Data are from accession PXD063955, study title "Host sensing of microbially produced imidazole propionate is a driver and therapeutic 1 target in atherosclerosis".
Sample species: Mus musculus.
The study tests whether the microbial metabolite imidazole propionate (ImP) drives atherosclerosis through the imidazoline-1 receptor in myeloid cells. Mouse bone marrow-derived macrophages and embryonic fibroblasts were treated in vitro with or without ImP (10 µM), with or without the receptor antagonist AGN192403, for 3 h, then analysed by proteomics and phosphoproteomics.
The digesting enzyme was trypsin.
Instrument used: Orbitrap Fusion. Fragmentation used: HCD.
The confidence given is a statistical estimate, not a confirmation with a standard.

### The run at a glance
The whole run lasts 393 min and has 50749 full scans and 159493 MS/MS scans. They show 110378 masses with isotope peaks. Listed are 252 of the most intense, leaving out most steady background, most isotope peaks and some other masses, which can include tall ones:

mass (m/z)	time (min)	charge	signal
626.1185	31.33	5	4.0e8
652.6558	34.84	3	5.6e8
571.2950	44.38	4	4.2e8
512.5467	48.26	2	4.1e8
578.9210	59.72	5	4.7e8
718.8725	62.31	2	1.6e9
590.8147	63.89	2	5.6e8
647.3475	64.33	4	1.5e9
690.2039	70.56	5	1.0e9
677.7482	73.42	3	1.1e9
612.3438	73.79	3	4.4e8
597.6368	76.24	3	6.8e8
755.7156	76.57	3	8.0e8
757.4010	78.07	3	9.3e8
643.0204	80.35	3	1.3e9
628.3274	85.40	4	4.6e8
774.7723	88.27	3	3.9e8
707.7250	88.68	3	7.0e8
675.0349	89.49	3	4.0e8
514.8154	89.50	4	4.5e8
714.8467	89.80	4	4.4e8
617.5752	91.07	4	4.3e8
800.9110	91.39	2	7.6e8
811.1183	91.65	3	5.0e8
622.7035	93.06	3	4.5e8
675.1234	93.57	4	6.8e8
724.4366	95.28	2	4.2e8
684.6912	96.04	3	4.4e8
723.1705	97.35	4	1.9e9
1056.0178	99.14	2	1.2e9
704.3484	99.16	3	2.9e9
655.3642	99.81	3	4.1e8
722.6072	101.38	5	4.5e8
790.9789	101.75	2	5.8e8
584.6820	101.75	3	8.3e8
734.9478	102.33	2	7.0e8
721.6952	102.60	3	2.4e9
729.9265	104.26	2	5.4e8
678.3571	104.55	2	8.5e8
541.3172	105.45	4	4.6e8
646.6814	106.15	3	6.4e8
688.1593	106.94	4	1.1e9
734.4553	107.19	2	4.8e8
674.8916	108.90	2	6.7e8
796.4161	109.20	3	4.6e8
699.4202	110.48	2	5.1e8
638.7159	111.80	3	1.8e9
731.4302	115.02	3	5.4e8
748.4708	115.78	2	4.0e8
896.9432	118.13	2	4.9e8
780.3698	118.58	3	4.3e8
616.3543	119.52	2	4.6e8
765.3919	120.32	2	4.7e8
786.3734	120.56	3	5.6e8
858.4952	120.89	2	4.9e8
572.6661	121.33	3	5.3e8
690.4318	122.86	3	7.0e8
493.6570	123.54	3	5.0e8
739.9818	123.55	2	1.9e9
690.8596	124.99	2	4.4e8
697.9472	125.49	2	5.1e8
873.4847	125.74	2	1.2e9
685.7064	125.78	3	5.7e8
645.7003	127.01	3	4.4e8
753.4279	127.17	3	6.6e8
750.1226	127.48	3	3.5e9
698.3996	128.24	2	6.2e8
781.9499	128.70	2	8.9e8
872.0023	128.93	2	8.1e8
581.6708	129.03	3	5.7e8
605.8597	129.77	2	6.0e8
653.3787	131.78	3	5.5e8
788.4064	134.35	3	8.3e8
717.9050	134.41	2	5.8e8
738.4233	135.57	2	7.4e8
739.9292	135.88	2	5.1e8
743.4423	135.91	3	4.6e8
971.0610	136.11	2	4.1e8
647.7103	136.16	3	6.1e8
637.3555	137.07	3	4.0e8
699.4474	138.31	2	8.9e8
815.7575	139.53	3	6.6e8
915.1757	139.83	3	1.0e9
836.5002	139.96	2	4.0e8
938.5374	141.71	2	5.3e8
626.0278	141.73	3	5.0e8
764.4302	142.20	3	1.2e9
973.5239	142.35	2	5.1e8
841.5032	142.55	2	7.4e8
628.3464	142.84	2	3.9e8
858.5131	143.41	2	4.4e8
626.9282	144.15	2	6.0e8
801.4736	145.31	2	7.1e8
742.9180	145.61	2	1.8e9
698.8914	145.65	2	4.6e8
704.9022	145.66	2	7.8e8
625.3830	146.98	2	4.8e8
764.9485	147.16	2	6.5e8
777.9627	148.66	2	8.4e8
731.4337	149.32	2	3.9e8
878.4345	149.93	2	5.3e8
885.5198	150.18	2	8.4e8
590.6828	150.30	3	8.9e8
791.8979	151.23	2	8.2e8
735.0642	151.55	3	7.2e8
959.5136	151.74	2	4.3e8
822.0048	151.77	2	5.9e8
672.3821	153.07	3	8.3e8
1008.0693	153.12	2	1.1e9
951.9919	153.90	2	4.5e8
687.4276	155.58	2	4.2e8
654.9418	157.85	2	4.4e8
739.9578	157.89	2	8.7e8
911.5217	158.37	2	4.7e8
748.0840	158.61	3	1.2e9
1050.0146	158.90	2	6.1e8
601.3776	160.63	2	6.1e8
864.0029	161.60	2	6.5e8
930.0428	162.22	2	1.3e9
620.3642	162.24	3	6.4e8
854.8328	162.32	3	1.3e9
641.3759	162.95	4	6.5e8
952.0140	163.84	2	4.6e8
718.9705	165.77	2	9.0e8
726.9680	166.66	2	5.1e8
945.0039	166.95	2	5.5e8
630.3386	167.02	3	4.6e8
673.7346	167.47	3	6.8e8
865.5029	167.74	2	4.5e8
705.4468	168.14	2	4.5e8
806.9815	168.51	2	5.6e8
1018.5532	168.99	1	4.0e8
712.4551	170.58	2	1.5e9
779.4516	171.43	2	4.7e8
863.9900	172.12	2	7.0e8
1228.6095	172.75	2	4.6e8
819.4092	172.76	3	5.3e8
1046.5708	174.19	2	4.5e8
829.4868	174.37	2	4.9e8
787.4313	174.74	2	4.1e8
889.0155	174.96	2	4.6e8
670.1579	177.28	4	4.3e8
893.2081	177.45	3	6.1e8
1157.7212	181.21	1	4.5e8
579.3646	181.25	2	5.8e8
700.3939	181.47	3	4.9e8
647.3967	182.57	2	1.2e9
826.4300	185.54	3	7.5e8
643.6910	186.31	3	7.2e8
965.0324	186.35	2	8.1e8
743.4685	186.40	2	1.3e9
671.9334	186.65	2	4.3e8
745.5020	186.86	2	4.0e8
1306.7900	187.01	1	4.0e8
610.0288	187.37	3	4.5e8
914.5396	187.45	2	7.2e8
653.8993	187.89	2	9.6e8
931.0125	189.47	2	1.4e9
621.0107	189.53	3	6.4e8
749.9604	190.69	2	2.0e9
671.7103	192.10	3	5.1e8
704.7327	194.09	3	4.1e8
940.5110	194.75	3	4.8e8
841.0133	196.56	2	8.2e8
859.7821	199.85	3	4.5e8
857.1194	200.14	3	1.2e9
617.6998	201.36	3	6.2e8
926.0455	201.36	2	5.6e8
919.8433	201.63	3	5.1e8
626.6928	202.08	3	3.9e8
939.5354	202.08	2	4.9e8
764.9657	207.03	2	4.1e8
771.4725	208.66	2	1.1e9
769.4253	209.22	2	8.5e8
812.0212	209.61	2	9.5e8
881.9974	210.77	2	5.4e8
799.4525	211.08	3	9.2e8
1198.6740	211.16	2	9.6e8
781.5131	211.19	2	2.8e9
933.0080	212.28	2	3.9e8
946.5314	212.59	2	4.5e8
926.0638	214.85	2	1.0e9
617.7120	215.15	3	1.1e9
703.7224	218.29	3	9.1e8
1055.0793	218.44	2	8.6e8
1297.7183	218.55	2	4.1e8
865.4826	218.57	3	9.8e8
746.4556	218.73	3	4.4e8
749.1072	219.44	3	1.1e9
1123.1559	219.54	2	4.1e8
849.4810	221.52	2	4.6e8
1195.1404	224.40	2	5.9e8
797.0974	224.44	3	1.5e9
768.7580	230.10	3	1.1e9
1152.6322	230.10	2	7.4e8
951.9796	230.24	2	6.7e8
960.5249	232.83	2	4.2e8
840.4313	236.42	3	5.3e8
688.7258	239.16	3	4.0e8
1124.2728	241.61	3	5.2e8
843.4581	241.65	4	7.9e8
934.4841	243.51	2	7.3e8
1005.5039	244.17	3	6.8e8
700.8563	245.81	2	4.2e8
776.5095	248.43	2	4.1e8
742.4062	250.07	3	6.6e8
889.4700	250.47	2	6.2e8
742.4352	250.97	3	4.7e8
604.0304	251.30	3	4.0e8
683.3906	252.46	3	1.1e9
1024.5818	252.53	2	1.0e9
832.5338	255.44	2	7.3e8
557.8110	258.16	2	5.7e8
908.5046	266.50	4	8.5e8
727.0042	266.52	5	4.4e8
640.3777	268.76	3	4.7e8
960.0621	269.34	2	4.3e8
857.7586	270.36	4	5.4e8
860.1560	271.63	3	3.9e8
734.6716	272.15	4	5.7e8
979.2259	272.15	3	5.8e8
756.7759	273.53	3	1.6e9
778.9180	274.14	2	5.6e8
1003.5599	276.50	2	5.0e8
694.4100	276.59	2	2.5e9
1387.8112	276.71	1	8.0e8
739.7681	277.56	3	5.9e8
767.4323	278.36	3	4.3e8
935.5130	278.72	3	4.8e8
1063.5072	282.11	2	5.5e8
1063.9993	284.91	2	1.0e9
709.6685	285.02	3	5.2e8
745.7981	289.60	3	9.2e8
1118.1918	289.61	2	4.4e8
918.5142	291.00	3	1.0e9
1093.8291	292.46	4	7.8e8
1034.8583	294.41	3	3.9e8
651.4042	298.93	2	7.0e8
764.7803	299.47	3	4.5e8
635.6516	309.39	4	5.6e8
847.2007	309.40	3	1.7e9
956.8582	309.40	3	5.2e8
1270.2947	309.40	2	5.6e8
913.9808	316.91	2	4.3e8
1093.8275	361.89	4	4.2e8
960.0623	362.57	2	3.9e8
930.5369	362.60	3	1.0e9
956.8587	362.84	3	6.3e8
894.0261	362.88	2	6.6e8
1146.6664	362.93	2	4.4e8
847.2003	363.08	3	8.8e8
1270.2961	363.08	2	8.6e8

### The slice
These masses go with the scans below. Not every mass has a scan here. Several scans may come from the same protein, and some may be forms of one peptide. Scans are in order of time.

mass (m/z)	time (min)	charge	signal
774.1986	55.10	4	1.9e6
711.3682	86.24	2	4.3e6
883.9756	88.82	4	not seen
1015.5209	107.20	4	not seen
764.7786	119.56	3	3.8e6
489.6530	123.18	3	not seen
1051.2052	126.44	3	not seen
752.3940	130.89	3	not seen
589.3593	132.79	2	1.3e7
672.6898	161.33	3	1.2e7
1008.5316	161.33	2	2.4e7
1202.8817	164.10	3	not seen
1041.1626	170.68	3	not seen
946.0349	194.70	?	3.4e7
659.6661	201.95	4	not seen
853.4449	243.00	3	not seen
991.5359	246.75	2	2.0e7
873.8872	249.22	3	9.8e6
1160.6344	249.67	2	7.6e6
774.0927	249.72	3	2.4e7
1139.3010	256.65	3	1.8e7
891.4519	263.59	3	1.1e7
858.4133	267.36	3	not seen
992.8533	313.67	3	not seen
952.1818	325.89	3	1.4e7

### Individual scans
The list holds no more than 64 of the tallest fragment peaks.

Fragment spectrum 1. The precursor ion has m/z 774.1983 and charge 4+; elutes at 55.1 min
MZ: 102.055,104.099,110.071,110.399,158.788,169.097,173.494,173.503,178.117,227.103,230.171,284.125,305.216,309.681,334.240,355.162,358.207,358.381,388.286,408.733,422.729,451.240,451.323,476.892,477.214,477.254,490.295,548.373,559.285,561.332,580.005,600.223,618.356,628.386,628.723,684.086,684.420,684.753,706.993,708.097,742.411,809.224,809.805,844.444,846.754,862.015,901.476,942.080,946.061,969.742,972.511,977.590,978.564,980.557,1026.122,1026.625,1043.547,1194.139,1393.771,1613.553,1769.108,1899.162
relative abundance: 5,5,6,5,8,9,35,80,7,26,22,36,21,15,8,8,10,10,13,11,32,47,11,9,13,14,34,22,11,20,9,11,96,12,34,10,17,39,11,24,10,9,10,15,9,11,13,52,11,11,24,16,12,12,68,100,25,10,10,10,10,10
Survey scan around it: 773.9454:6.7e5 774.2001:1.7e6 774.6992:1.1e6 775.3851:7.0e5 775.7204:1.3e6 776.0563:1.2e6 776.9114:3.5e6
Peptide: [TMTpro]-GQAGPEGAAPAPEEDK[TMTpro]K[TMTpro]PK[TMTpro]
ID confidence: confident
Protein: Hypoxia up-regulated protein 1 (Hyou1, Q9JKR6)
Ions assigned: E immonium at 102.055 | int. GPE at 284.125 | tag ion at 305.216 | a1 at 334.240 | int. AGPE at 355.162 | y1 at 451.323 | b2 at 490.295 | y2 at 548.373 | b3 at 561.332 | b4 at 618.356 | y8(3+) at 628.386 | y10(3+) at 684.420 | y10(3+) M+1 at 684.753 | y4(2+) at 706.993 | y11(3+) at 708.097 | b6 at 844.444 | b7 at 901.476 | y8(2+) at 942.080 | b8 at 972.511 | y9(2+) at 977.590 | y10(2+) at 1026.122 | y10(2+) M+1 at 1026.625 | b9 at 1043.547

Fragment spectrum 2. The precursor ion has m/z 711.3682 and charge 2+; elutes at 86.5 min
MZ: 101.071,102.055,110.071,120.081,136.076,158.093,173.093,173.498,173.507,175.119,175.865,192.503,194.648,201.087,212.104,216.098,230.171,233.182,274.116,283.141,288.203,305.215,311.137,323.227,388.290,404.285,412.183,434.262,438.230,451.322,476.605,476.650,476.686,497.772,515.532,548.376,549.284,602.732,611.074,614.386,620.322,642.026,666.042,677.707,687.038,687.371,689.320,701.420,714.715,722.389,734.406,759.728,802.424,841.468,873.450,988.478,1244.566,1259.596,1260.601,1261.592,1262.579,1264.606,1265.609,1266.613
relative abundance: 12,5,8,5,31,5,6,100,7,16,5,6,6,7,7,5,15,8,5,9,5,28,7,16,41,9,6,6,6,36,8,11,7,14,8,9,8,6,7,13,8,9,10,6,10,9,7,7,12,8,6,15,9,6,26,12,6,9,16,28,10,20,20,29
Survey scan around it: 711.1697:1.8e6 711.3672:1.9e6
Peptide: [TMTpro]-EDAISYYTR
ID confidence: confident
Protein: Mechanosensitive cation channel TMEM63A (Tmem63a, Q91YT8)
Ions assigned: E immonium at 102.055 | Y immonium at 136.076 | y1-NH3 at 158.093 | y1 at 175.119 | tag ion at 305.215 | b1 at 434.262 | b2 at 549.284 | b3 at 620.322 | y5 at 689.320 | y6 at 802.424 | y7 at 873.450 | y8 at 988.478

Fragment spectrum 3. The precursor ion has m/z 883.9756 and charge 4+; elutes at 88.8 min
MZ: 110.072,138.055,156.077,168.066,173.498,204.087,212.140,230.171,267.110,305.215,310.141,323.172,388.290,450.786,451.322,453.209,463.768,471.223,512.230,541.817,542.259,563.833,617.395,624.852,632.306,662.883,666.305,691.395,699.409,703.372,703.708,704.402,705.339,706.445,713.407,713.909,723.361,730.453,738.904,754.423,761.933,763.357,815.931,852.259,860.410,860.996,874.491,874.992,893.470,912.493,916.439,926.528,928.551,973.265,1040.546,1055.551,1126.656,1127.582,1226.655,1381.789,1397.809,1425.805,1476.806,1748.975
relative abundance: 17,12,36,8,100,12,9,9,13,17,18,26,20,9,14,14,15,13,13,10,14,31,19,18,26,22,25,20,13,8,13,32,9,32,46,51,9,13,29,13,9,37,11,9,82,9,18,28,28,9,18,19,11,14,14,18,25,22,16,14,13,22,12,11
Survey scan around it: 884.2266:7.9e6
Peptide: [TMTpro]-RPTTPAPTPTTPPQPPDPSK[TMTpro]PPPGPMQH
ID confidence: fairly confident
Protein: E3 ubiquitin-protein ligase PPP1R11 (Ppp1r11, A5A4Y9)
Ions assigned: H immonium at 110.072 | y1 at 156.077 | y2-NH3 at 267.110 | tag ion at 305.215 | int. PPD at 310.141 | int. PPQ at 323.172 | y4 at 512.230 | b8(2+) at 563.833 | int. PSK[TMTpro] at 617.395 | int. PPQPPD at 632.306 | b10(2+) at 662.883 | y6 at 666.305 | y17(3+) at 703.372 | y17(3+) M+1 at 703.708 | b11-H2O(2+) at 704.402 | b11(2+) at 713.407 | b11(2+) M+1 at 713.909 | y11(2+) at 738.904 | b12(2+) at 761.933 | y7 at 763.357 | y8 at 860.410 | b14(2+) at 874.491 | b14(2+) M+1 at 874.992 | y14(2+) at 893.470 | int. PPDPSK[TMTpro] at 926.528 | b6 at 928.551 | b8 at 1126.656 | a11 at 1397.809 | b11 at 1425.805 | y11 at 1476.806

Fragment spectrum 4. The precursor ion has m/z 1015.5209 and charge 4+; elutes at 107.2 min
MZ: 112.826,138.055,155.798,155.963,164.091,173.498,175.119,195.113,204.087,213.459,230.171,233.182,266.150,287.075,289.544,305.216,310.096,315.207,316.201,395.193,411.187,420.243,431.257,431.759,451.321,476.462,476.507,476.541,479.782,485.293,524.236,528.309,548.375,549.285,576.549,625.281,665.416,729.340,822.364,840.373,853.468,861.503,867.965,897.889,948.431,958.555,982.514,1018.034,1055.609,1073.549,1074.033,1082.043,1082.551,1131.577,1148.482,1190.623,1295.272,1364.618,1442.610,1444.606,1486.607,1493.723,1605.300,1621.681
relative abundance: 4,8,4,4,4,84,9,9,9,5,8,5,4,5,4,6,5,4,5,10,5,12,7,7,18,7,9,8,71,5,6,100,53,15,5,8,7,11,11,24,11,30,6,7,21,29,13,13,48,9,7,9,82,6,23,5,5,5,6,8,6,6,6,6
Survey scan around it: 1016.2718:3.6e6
Peptide: [TMTpro]-DEPAEQGELK[TMTpro]EEAEPPAEETSQPPPSEPK[TMTpro] with an M+1 precursor
ID confidence: fairly confident
Protein: Hypoxia up-regulated protein 1 (Hyou1, Q9JKR6)
Ions assigned: int. PP at 195.113 | int. PPA at 266.150 | tag ion at 305.216 | int. AEPP at 395.193 | int. PPSE at 411.187 | b1 at 420.243 | y5(2+) at 431.257 | y5(2+) M+1 at 431.759 | y1 at 451.321 | y6(2+) at 479.782 | int. PPAEE at 524.236 | y7(2+) at 528.309 | y2 at 548.375 | b2 at 549.285 | int. PPAEET at 625.281 | b10(2+) at 853.468 | y5 at 861.503 | y6 at 958.555 | b12(2+) at 982.514 | b13(2+) at 1018.034 | y7 at 1055.609 | b14-H2O(2+) at 1073.549 | b14-NH3(2+) at 1074.033 | b14(2+) at 1082.551 | b22-NH3(2+) at 1493.723

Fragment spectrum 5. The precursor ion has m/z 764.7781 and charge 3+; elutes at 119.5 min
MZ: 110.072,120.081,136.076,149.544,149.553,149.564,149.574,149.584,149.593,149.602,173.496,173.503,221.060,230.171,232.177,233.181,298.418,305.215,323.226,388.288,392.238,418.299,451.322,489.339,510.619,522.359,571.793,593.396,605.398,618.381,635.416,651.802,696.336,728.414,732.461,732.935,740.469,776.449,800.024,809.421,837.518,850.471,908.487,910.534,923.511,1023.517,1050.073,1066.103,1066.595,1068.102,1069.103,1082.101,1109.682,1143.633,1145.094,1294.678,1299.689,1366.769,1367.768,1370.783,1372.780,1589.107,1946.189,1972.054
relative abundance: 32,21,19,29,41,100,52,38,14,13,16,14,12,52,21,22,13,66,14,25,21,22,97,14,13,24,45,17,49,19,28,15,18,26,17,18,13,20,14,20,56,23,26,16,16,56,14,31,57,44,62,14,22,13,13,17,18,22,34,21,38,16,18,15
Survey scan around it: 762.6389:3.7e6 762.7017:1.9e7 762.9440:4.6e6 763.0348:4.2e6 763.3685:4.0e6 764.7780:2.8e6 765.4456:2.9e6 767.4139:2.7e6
Peptide: [TMTpro]-C[Carbamidomethyl]GSSLVDK[TMTpro]PFAAK[TMTpro]
ID confidence: confident
Protein: Four and a half LIM domains protein 2 (Fhl2, O70433)
Ions assigned: F immonium at 120.081 | tag ion at 305.215 | y1 at 451.322 | y2 at 522.359 | y3 at 593.396 | y6(2+) at 635.416 | b4 at 696.336 | b8(2+) at 728.414 | y4 at 740.469 | b5 at 809.421 | y5 at 837.518 | b10(2+) at 850.471 | b6 at 908.487 | b7 at 1023.517

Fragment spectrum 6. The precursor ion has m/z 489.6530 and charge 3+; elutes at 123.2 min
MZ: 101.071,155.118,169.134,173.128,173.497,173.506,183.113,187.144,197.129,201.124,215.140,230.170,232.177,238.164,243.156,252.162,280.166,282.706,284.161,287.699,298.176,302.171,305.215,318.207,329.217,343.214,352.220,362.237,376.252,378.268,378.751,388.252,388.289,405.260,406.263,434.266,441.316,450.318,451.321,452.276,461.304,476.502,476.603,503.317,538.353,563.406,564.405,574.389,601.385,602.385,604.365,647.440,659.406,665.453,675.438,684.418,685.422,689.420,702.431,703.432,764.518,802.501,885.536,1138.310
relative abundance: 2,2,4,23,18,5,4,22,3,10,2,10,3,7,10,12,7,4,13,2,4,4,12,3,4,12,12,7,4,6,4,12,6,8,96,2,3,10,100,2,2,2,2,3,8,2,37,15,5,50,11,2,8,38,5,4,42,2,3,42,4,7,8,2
Peptide: [TMTpro]-TPVTVTLK[TMTpro]
ID confidence: confident
Protein: Hypoxia up-regulated protein 1 (Hyou1, Q9JKR6)
Ions assigned: int. PV-CO at 169.134 | int. VT-CO at 173.128 | int. VT-H2O at 183.113 | int. TL-CO at 187.144 | int. PV at 197.129 | int. VT at 201.124 | int. TL at 215.140 | int. PVT-H2O at 280.166 | y2(2+) at 282.706 | int. TVT-H2O at 284.161 | int. PVT at 298.176 | int. TVT at 302.171 | tag ion at 305.215 | a1 at 378.268 | b1 at 406.263 | y1 at 451.321 | b2 at 503.317 | y2 at 564.405 | a3 at 574.389 | b3 at 602.385 | y3-H2O at 647.440 | y3 at 665.453 | a4 at 675.438 | b4-H2O at 685.422 | b4 at 703.432 | y4 at 764.518 | b5 at 802.501 | b6-H2O at 885.536

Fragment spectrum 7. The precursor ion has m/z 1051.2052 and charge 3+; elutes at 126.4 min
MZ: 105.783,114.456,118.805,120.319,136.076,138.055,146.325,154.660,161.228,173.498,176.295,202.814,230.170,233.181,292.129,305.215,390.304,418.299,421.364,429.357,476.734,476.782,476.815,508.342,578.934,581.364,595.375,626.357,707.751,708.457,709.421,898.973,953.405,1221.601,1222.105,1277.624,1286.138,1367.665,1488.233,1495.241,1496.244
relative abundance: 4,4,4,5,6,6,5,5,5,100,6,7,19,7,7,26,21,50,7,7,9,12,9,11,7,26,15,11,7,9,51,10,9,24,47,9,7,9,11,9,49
Peptide: [TMTpro]-LYQPEYQEVSTEEQREEISGK[TMTpro] with an M+1 precursor
ID confidence: tentative
Other candidates: [TMTpro]-LYQPEYQEVSTEEQ[Deamidated]REEISGK[TMTpro], doubtful; [TMTpro]-LYQPEYQ[Deamidated]EVSTEEQREEISGK[TMTpro], doubtful
Protein: Hypoxia up-regulated protein 1 (Hyou1, Q9JKR6)
Ions assigned (best match): Y immonium at 136.076 | tag ion at 305.215 | a1 at 390.304 | b1 at 418.299 | y2 at 508.342 | b2 at 581.364 | y3 at 595.375 | y4 at 708.457 | b3 at 709.421 | y18(2+) at 1221.601 | y18(2+) M+1 at 1222.105

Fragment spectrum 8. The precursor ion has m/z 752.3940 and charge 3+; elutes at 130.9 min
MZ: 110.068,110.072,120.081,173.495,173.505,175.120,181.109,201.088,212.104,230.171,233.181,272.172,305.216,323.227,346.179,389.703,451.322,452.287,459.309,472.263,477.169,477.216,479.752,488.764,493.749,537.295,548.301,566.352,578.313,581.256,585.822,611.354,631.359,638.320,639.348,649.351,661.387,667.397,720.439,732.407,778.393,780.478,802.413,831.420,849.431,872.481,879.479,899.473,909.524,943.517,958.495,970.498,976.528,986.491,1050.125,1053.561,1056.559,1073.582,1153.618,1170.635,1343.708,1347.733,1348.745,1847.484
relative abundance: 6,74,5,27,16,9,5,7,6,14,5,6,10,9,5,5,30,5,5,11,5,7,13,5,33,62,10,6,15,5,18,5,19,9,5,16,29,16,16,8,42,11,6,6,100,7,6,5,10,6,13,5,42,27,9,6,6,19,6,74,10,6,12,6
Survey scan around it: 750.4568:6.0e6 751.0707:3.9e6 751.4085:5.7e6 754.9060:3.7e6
Peptide: [TMTpro]-GSEAEAHVPPPFTPYVPR
ID confidence: confident
Protein: Mechanosensitive cation channel TMEM63A (Tmem63a, Q91YT8)
Ions assigned: H immonium at 110.072 | F immonium at 120.081 | y1 at 175.120 | int. EA at 201.088 | y2 at 272.172 | tag ion at 305.216 | int. PFT at 346.179 | y8(2+) at 488.764 | b7(2+) at 493.749 | y9(2+) at 537.295 | b3 at 578.313 | y10(2+) at 585.822 | y5 at 631.359 | b4 at 649.351 | y6 at 732.407 | b5 at 778.393 | b6-H2O at 831.420 | b6 at 849.431 | y7 at 879.479 | a7 at 958.495 | y8 at 976.528 | b7 at 986.491 | y9-NH3 at 1056.559 | y9 at 1073.582 | y10-NH3 at 1153.618 | y10 at 1170.635

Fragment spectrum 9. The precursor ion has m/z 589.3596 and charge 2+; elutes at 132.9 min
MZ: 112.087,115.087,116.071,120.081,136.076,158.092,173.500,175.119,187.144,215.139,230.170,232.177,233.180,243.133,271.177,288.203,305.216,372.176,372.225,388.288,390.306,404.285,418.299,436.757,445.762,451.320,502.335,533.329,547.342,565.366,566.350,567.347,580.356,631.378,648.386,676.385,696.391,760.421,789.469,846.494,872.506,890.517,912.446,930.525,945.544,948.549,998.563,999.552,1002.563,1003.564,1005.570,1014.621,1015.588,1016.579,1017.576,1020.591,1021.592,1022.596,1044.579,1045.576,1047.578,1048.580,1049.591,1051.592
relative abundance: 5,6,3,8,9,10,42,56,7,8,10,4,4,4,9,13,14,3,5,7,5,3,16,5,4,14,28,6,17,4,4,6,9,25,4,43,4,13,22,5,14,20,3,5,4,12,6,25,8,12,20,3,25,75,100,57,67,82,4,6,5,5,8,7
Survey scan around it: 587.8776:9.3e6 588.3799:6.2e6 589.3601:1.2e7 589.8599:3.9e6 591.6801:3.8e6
Peptide: [TMTpro]-LEELTLR
ID confidence: confident
Protein: Hypoxia up-regulated protein 1 (Hyou1, Q9JKR6)
Ions assigned: R-NH3 immonium at 112.087 | y1-NH3 at 158.092 | y1 at 175.119 | y2-NH3 at 271.177 | y2 at 288.203 | tag ion at 305.216 | int. EEL at 372.176 | y3-NH3 at 372.225 | a1 at 390.306 | b1 at 418.299 | y4 at 502.335 | b2 at 547.342 | precursor-H2O(2+) at 580.356 | y5 at 631.378 | a3 at 648.386 | b3 at 676.385 | y6 at 760.421 | b4 at 789.469 | b5-H2O at 872.506 | b5 at 890.517

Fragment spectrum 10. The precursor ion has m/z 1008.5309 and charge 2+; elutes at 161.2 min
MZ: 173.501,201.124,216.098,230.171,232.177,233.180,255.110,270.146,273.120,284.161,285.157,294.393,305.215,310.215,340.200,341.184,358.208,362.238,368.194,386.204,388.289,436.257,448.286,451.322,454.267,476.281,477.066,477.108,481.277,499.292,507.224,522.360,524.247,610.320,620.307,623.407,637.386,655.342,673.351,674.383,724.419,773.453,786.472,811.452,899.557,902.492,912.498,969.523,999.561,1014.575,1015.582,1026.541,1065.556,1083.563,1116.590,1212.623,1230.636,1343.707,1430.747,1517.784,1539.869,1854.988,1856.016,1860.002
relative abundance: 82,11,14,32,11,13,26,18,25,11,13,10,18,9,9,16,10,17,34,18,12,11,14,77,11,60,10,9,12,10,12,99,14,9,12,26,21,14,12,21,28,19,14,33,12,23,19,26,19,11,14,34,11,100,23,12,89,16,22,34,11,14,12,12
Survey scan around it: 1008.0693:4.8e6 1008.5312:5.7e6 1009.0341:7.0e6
Peptide: LGNTISSLFGGGTSSDAK[TMTpro]
ID confidence: confident
Protein: Hypoxia up-regulated protein 1 (Hyou1, Q9JKR6)
Ions assigned: int. IS at 201.124 | int. NT at 216.098 | int. GNT-H2O at 255.110 | int. GNT at 273.120 | b3 at 285.157 | tag ion at 305.215 | a4 at 358.208 | b4-H2O at 368.194 | b4 at 386.204 | y1 at 451.322 | b5-H2O at 481.277 | b5 at 499.292 | y2 at 522.360 | y3 at 637.386 | b7-H2O at 655.342 | b7 at 673.351 | y4 at 724.419 | y5 at 811.452 | y6 at 912.498 | y7 at 969.523 | y8 at 1026.541 | y9-H2O at 1065.556 | y9 at 1083.563 | y10-H2O at 1212.623 | y10 at 1230.636 | y11 at 1343.707 | y12 at 1430.747 | y13 at 1517.784

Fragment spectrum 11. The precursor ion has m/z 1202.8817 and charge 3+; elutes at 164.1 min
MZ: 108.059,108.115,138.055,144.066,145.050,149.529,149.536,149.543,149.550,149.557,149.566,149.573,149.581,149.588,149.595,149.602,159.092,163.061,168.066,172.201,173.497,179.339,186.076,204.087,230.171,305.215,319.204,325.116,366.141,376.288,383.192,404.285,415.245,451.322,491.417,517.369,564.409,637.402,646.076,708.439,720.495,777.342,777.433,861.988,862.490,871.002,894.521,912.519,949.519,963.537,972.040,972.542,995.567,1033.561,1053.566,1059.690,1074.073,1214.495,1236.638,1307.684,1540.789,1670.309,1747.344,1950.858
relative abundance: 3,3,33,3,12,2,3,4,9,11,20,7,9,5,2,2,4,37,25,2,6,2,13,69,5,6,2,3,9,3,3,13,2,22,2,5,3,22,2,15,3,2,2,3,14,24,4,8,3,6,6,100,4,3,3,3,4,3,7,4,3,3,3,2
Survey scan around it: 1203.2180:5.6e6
Peptide: [TMTpro]-VIN[Glycan:HexNAc2Hex9]DTWAWK[TMTpro] with an M+1 precursor
ID confidence: fairly confident
Protein: Hypoxia up-regulated protein 1 (Hyou1, Q9JKR6)
Ions assigned: ox HexNAc fragment at 138.055 | ox HexNAc fragment at 144.066 | W immonium at 159.092 | ox HexNAc-2H2O at 168.066 | ox HexNAc-H2O at 186.076 | ox HexNAc at 204.087 | tag ion at 305.215 | y2(2+) at 319.204 | ox HexHexNAc at 366.141 | a1 at 376.288 | b1 at 404.285 | y1 at 451.322 | b2 at 517.369 | y2 at 637.402 | y3 at 708.439 | Y0(2+) at 871.002 | y4 at 894.521 | Y1(2+) at 972.542 | y5 at 995.567 | b6 at 1033.561

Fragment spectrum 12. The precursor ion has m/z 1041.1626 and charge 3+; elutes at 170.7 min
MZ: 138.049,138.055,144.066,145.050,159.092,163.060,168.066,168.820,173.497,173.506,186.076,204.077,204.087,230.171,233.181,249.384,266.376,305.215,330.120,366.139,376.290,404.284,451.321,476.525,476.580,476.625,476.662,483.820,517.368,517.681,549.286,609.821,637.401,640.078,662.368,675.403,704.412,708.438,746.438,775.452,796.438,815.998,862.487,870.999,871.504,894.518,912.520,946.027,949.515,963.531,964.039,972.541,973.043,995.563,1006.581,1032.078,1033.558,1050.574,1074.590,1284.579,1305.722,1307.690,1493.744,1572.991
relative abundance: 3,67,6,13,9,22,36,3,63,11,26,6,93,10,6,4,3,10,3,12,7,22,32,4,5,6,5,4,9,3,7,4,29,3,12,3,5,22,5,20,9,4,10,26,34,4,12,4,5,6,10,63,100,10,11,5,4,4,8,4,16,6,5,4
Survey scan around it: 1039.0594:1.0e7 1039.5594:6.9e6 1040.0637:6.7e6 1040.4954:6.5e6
Peptide: [TMTpro]-VIN[Glycan:HexNAc2Hex6]DTWAWK[TMTpro] with an M+2 precursor
ID confidence: fairly confident
Protein: Hypoxia up-regulated protein 1 (Hyou1, Q9JKR6)
Ions assigned: ox HexNAc fragment at 138.055 | ox HexNAc fragment at 144.066 | W immonium at 159.092 | ox HexNAc-2H2O at 168.066 | ox HexNAc-H2O at 186.076 | ox HexNAc at 204.087 | tag ion at 305.215 | ox HexHexNAc at 366.139 | a1 at 376.290 | b1 at 404.284 | y1 at 451.321 | b2 at 517.368 | y2 at 637.401 | y3 at 708.438 | b4 at 746.438 | Y0(2+) at 870.999 | Y0(2+) M+1 at 871.504 | y4 at 894.518 | Y1(2+) at 972.541 | Y1(2+) M+1 at 973.043 | y5 at 995.563 | b6 at 1033.558

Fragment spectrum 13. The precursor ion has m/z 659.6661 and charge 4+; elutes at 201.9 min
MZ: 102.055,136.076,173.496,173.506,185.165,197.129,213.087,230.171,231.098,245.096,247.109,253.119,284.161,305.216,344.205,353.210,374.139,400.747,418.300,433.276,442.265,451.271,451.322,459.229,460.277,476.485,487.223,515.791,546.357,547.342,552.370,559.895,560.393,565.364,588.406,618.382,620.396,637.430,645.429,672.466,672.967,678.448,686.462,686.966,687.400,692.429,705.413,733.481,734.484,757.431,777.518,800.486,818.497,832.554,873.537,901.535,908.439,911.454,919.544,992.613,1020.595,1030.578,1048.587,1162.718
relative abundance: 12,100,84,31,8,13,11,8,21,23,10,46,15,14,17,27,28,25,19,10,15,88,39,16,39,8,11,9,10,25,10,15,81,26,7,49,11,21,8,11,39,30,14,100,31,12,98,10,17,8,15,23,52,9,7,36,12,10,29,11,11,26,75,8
Peptide: [TMTpro]-VAIVK[TMTpro]PGVPM[Oxidation]EIVLNK[TMTpro]
ID confidence: confident
Protein: Hypoxia up-regulated protein 1 (Hyou1, Q9JKR6)
Ions assigned: E immonium at 102.055 | tag ion at 305.216 | int. PM[Oxidation]E at 374.139 | y1 at 451.322 | int. PM[Oxidation]EI at 487.223 | b5(2+) at 560.393 | y2 at 565.364 | b3 at 588.406 | b7(2+) at 637.430 | y3 at 678.448 | b8(2+) at 686.966 | y4 at 777.518 | b11(2+) at 873.537

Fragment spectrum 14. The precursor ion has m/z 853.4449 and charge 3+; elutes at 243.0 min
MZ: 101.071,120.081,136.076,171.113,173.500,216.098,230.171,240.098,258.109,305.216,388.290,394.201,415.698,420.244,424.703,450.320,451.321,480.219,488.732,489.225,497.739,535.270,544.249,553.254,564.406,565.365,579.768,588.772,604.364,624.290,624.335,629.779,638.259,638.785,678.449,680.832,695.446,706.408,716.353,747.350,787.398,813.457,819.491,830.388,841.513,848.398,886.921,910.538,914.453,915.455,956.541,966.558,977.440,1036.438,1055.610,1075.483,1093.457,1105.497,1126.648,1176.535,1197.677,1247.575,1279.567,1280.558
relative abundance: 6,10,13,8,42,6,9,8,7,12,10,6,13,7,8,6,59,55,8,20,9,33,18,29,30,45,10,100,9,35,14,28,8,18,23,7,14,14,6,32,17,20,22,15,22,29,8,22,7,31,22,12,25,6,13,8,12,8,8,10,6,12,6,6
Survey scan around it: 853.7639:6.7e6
Peptide: [TMTpro]-TSVNLFPTISVGPSVDSSC[Carbamidomethyl]ER with an M+2 precursor
ID confidence: leaning
Protein: FH1/FH2 domain-containing protein 1 (Fhod1, Q6P9Q4), if the peptide is right
Ions assigned: F immonium at 120.081 | tag ion at 305.216 | y5 at 638.259 | b4 at 706.408 | y14(2+) at 747.350 | b5 at 819.491 | b6 at 966.558 | y9 at 1036.438 | y10 at 1093.457 | y12 at 1279.567

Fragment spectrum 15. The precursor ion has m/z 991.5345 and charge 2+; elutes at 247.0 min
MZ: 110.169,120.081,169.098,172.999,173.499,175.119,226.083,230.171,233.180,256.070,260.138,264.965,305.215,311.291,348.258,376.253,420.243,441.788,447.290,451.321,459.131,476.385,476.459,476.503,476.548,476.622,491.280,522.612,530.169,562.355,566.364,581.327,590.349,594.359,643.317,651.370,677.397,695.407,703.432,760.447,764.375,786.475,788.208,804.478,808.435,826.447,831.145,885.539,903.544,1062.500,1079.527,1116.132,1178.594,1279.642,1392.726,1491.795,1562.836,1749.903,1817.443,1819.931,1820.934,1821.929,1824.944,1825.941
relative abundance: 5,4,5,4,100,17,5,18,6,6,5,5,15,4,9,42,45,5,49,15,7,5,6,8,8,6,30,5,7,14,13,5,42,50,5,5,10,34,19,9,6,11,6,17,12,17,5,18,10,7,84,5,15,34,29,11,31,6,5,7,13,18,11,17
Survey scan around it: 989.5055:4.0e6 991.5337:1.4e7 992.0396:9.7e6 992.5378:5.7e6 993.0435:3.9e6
Peptide: [TMTpro]-DAVITVPAFFNQAER
ID confidence: confident
Protein: Hypoxia up-regulated protein 1 (Hyou1, Q9JKR6)
Ions assigned: F immonium at 120.081 | int. PA at 169.098 | y1 at 175.119 | tag ion at 305.215 | b1 at 420.243 | b2 at 491.280 | a3 at 562.355 | b3 at 590.349 | b4 at 703.432 | y6 at 764.375 | b5-H2O at 786.475 | b5 at 804.478 | b6-H2O at 885.539 | b6 at 903.544 | y9-NH3 at 1062.500 | y9 at 1079.527 | y10 at 1178.594 | y11 at 1279.642 | y12 at 1392.726 | y13 at 1491.795 | y14 at 1562.836

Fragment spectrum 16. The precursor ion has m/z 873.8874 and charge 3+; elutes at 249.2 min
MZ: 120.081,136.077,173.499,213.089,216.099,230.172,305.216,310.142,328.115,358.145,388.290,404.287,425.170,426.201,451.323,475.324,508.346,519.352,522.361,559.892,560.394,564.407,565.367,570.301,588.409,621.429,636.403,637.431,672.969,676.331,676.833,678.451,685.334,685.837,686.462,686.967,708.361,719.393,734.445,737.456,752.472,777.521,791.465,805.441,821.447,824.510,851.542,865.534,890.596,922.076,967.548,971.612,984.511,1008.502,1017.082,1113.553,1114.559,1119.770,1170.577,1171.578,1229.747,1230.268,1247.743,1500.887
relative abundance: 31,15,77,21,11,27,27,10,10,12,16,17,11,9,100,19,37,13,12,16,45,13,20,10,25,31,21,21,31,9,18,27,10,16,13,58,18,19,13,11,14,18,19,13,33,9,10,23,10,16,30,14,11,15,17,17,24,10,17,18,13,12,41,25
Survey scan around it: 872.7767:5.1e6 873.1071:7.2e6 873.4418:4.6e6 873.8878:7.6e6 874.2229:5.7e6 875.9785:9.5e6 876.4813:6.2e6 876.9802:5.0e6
Relative to scan 13, the neutral mass is about 15.99 Da lighter. Shared peaks include scan 13's b3, b5(2+), b7(2+), b8(2+), y1, y2, y3 and y4. Moved by the same mass, divided by the ion's charge: that scan's b11(2+) to 865.534.
Peptide: [TMTpro]-VAIVK[TMTpro]PGVPMEIVLNK[TMTpro]
ID confidence: confident
Protein: Hypoxia up-regulated protein 1 (Hyou1, Q9JKR6)
Ions assigned: tag ion at 305.216 | int. PME at 358.145 | b1 at 404.287 | y1 at 451.323 | b2 at 475.324 | b5(2+) at 560.394 | y2 at 565.367 | int. PMEIV at 570.301 | b3 at 588.409 | b7(2+) at 637.431 | y3 at 678.451 | b8(2+) at 686.967 | y4 at 777.521 | b11(2+) at 865.534 | b12(2+) at 922.076 | b13(2+) at 971.612 | y8 at 1247.743 | y11 at 1500.887

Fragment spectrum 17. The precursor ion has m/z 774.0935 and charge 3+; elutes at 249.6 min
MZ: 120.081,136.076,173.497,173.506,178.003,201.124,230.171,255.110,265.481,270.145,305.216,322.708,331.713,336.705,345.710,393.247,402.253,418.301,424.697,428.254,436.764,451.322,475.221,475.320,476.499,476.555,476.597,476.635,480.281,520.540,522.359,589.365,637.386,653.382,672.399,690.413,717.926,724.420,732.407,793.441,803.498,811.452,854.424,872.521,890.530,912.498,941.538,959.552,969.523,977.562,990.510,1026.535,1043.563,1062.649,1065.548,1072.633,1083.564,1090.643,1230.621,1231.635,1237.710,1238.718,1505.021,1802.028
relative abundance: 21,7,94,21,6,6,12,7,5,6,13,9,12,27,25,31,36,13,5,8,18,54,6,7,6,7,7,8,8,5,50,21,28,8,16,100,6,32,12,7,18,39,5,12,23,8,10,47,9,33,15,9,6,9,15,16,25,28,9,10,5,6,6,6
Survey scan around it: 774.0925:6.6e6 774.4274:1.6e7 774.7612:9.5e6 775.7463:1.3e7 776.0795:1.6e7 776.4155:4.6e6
Against scan 10, this peptide measures about 304.21 Da heavier. Recurring here: scan 10's y2, y3, y4, y5, y6, y7, y8 and y9. Shifted by that mass: that scan's b3 to 589.365, b4 to 690.413, b5 to 803.498, b7 to 977.562.
Peptide: [TMTpro]-LGNTISSLFGGGTSSDAK[TMTpro]
ID confidence: confident
Protein: Hypoxia up-regulated protein 1 (Hyou1, Q9JKR6)
Ions assigned: F immonium at 120.081 | int. IS at 201.124 | tag ion at 305.216 | b1 at 418.301 | y1 at 451.322 | b2 at 475.320 | y2 at 522.359 | b3 at 589.365 | y3 at 637.386 | b4-H2O at 672.399 | b4 at 690.413 | y4 at 724.420 | y5-H2O at 793.441 | b5 at 803.498 | y5 at 811.452 | b6-H2O at 872.521 | b6 at 890.530 | y6 at 912.498 | b7-H2O at 959.552 | y7 at 969.523 | b7 at 977.562 | y8 at 1026.535 | a8 at 1062.649 | y9-H2O at 1065.548 | b8-H2O at 1072.633 | y9 at 1083.564 | b8 at 1090.643 | b9 at 1237.710 | b9 M+1 at 1238.718

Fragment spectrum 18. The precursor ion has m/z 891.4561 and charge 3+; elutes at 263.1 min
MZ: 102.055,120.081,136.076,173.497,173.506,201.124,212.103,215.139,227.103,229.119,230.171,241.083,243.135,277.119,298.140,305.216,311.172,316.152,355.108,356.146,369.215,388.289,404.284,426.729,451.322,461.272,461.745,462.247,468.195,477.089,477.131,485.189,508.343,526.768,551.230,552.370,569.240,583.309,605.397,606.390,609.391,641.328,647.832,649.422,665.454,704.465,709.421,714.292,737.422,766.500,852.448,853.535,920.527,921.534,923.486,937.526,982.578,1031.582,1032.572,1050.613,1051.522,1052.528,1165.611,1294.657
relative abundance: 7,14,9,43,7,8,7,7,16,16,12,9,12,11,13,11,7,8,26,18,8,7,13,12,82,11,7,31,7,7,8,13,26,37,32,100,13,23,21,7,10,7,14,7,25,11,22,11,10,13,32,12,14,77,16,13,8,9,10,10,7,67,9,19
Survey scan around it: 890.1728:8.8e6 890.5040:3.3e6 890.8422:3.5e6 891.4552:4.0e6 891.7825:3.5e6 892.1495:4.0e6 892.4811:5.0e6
Peptide: VESVFETLVEDSPEEESTLTK[TMTpro]
ID confidence: fairly confident
Protein: Hypoxia up-regulated protein 1 (Hyou1, Q9JKR6)
Ions assigned: E immonium at 102.055 | F immonium at 120.081 | a2 at 201.124 | b2 at 229.119 | b3-H2O at 298.140 | tag ion at 305.216 | b3 at 316.152 | int. PEE at 356.146 | y1 at 451.322 | int. PEEE at 485.189 | y2 at 552.370 | y3 at 665.454 | y4 at 766.500 | y5 at 853.535 | y6 at 982.578

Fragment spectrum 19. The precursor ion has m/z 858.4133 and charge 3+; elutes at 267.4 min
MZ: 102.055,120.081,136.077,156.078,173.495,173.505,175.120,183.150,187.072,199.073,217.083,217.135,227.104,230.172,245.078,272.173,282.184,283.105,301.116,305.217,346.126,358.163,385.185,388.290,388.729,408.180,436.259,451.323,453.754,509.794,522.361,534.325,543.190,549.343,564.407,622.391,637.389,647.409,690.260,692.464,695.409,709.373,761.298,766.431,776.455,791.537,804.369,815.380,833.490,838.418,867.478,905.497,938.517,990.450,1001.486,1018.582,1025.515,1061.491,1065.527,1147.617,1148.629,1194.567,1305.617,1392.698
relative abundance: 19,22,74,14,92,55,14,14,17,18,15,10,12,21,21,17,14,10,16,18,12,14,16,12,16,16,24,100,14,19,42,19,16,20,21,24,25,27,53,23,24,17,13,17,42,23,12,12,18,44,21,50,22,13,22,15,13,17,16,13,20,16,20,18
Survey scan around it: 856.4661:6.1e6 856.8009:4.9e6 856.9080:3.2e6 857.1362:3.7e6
Peptide: [TMTpro]-VQYLEDTDPFAC[Carbamidomethyl]ANFPEPR
ID confidence: fairly confident
Protein: FH1/FH2 domain-containing protein 1 (Fhod1, Q6P9Q4)
Ions assigned: E immonium at 102.055 | F immonium at 120.081 | Y immonium at 136.077 | y1 at 175.120 | y2 at 272.173 | tag ion at 305.217 | b3 at 695.409 | y8 at 990.450 | y9 at 1061.491 | y11 at 1305.617
Further peaks fit a co-eluting peptide: [TMTpro]-TQLEELEDELQATEDAK[TMTpro] (3+), giving y1 at 451.323 | y2 at 522.361 | b2 at 534.325 | y3 at 637.389 | b3 at 647.409 | y4 at 766.431 | b4 at 776.455 | y5 at 867.478 | b5 at 905.497 | y6 at 938.517 | b6 at 1018.582 | b7 at 1147.617

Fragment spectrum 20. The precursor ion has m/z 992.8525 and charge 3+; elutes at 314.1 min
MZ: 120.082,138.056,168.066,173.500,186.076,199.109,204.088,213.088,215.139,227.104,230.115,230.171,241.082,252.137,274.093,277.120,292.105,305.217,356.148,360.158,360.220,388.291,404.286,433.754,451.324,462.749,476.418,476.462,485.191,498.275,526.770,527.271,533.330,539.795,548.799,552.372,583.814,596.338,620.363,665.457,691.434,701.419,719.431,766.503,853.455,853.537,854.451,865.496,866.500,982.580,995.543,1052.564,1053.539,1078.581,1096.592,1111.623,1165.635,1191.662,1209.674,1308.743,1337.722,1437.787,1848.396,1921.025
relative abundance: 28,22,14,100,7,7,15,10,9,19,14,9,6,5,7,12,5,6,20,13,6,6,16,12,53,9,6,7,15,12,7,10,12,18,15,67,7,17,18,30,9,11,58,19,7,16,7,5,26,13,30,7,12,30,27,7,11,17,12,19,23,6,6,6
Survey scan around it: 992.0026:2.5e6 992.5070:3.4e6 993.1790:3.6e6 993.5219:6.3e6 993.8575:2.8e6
Against scan 18, the neutral mass is about 304.19 Da heavier. Shared peaks include that scan's y1, y2, y3, y4, y5 and y6.
Peptide: [TMTpro]-VESVFETLVEDSPEEESTLTK[TMTpro]
ID confidence: confident
Protein: Hypoxia up-regulated protein 1 (Hyou1, Q9JKR6)
Ions assigned: F immonium at 120.082 | int. PE-CO at 199.109 | int. TL at 215.139 | int. PE at 227.104 | int. FE at 277.120 | tag ion at 305.217 | int. PEE at 356.148 | b1 at 404.286 | y1 at 451.324 | int. PEEE at 485.191 | b2 at 533.330 | y2 at 552.372 | b3 at 620.363 | y3 at 665.457 | a4 at 691.434 | b4-H2O at 701.419 | b4 at 719.431 | y4 at 766.503 | y5 at 853.537 | b5 at 866.500 | y6 at 982.580 | b6 at 995.543 | b7-H2O at 1078.581 | b7 at 1096.592 | y7 at 1111.623 | b8-H2O at 1191.662 | b8 at 1209.674 | b9 at 1308.743 | y9 at 1337.722 | b10 at 1437.787

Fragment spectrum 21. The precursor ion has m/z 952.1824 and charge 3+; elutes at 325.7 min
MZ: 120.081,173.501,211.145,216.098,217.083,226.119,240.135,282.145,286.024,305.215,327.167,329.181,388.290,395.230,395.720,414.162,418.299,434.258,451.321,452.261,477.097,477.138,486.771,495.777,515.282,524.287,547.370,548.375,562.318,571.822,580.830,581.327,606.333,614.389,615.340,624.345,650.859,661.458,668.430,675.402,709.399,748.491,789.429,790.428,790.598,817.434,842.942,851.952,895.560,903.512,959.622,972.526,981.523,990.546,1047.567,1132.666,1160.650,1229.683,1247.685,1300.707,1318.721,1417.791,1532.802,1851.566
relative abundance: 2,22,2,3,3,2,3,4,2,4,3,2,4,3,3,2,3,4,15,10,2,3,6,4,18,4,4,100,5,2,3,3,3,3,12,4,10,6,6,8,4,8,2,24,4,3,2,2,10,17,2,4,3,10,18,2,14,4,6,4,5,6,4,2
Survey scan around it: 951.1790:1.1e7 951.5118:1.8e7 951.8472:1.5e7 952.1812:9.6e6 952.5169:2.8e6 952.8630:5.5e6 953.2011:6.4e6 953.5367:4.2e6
Peptide: [TMTpro]-EQEVLQGWK[TMTpro]ELLAAC[Carbamidomethyl]EDAR with an M+1 precursor
ID confidence: tentative
Protein: Spectrin beta chain (Sptbn4, Q8VIE5), if the peptide is right
Ions assigned: tag ion at 305.215 | b1 at 434.258 | b2 at 562.318 | b4 at 790.428 | b5 at 903.512

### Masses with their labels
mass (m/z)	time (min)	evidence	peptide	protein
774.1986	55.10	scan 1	[TMTpro]-GQAGPEGAAPAPEEDK[TMTpro]K[TMTpro]PK[TMTpro]	Hyou1
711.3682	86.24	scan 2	[TMTpro]-EDAISYYTR	Tmem63a
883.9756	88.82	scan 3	[TMTpro]-RPTTPAPTPTTPPQPPDPSK[TMTpro]PPPGPMQH	Ppp1r11
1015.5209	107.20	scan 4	[TMTpro]-DEPAEQGELK[TMTpro]EEAEPPAEETSQPPPSEPK[TMTpro] with an M+1 precursor	Hyou1
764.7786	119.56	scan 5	[TMTpro]-C[Carbamidomethyl]GSSLVDK[TMTpro]PFAAK[TMTpro]	Fhl2
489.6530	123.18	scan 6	[TMTpro]-TPVTVTLK[TMTpro]	Hyou1
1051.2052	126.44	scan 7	[TMTpro]-LYQPEYQEVSTEEQREEISGK[TMTpro] with an M+1 precursor (modification uncertain)	Hyou1
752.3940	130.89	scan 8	[TMTpro]-GSEAEAHVPPPFTPYVPR	Tmem63a
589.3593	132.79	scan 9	[TMTpro]-LEELTLR	Hyou1
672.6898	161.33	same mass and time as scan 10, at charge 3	LGNTISSLFGGGTSSDAK[TMTpro]	Hyou1
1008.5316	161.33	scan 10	LGNTISSLFGGGTSSDAK[TMTpro]	Hyou1
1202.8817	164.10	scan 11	[TMTpro]-VIN[Glycan:HexNAc2Hex9]DTWAWK[TMTpro] with an M+1 precursor	Hyou1
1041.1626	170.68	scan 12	[TMTpro]-VIN[Glycan:HexNAc2Hex6]DTWAWK[TMTpro] with an M+2 precursor	Hyou1
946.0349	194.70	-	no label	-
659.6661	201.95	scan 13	[TMTpro]-VAIVK[TMTpro]PGVPM[Oxidation]EIVLNK[TMTpro]	Hyou1
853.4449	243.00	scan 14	[TMTpro]-TSVNLFPTISVGPSVDSSC[Carbamidomethyl]ER with an M+2 precursor (uncertain)	Fhod1, if the peptide is right
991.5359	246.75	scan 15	[TMTpro]-DAVITVPAFFNQAER	Hyou1
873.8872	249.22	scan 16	[TMTpro]-VAIVK[TMTpro]PGVPMEIVLNK[TMTpro]	Hyou1
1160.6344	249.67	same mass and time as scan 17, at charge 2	[TMTpro]-LGNTISSLFGGGTSSDAK[TMTpro]	Hyou1
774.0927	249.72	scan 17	[TMTpro]-LGNTISSLFGGGTSSDAK[TMTpro]	Hyou1
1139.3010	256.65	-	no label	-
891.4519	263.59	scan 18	VESVFETLVEDSPEEESTLTK[TMTpro]	Hyou1
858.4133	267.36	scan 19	[TMTpro]-VQYLEDTDPFAC[Carbamidomethyl]ANFPEPR	Fhod1
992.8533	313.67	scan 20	[TMTpro]-VESVFETLVEDSPEEESTLTK[TMTpro]	Hyou1
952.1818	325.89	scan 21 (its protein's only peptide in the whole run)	[TMTpro]-EQEVLQGWK[TMTpro]ELLAAC[Carbamidomethyl]EDAR with an M+1 precursor (only a guess)	Sptbn4, if the peptide is right (rests on one peptide)

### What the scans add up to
- Scans 1, 4, 6, 7, 9, 10, 11, 12, 13, 15, 16, 17, 18 and 20: 10 peptides of Hypoxia up-regulated protein 1 (Hyou1, Q9JKR6). These scans cover residues 47-62, 68-75, 171-185, 556-594, 614-642, 670-688, 723-729, 754-774 and 860-868 of its 999 residues.
- Scans 2 and 8: 2 peptides of Mechanosensitive cation channel TMEM63A (Tmem63a, Q91YT8). These scans cover residues 317-325 and 737-754 of its 804 residues.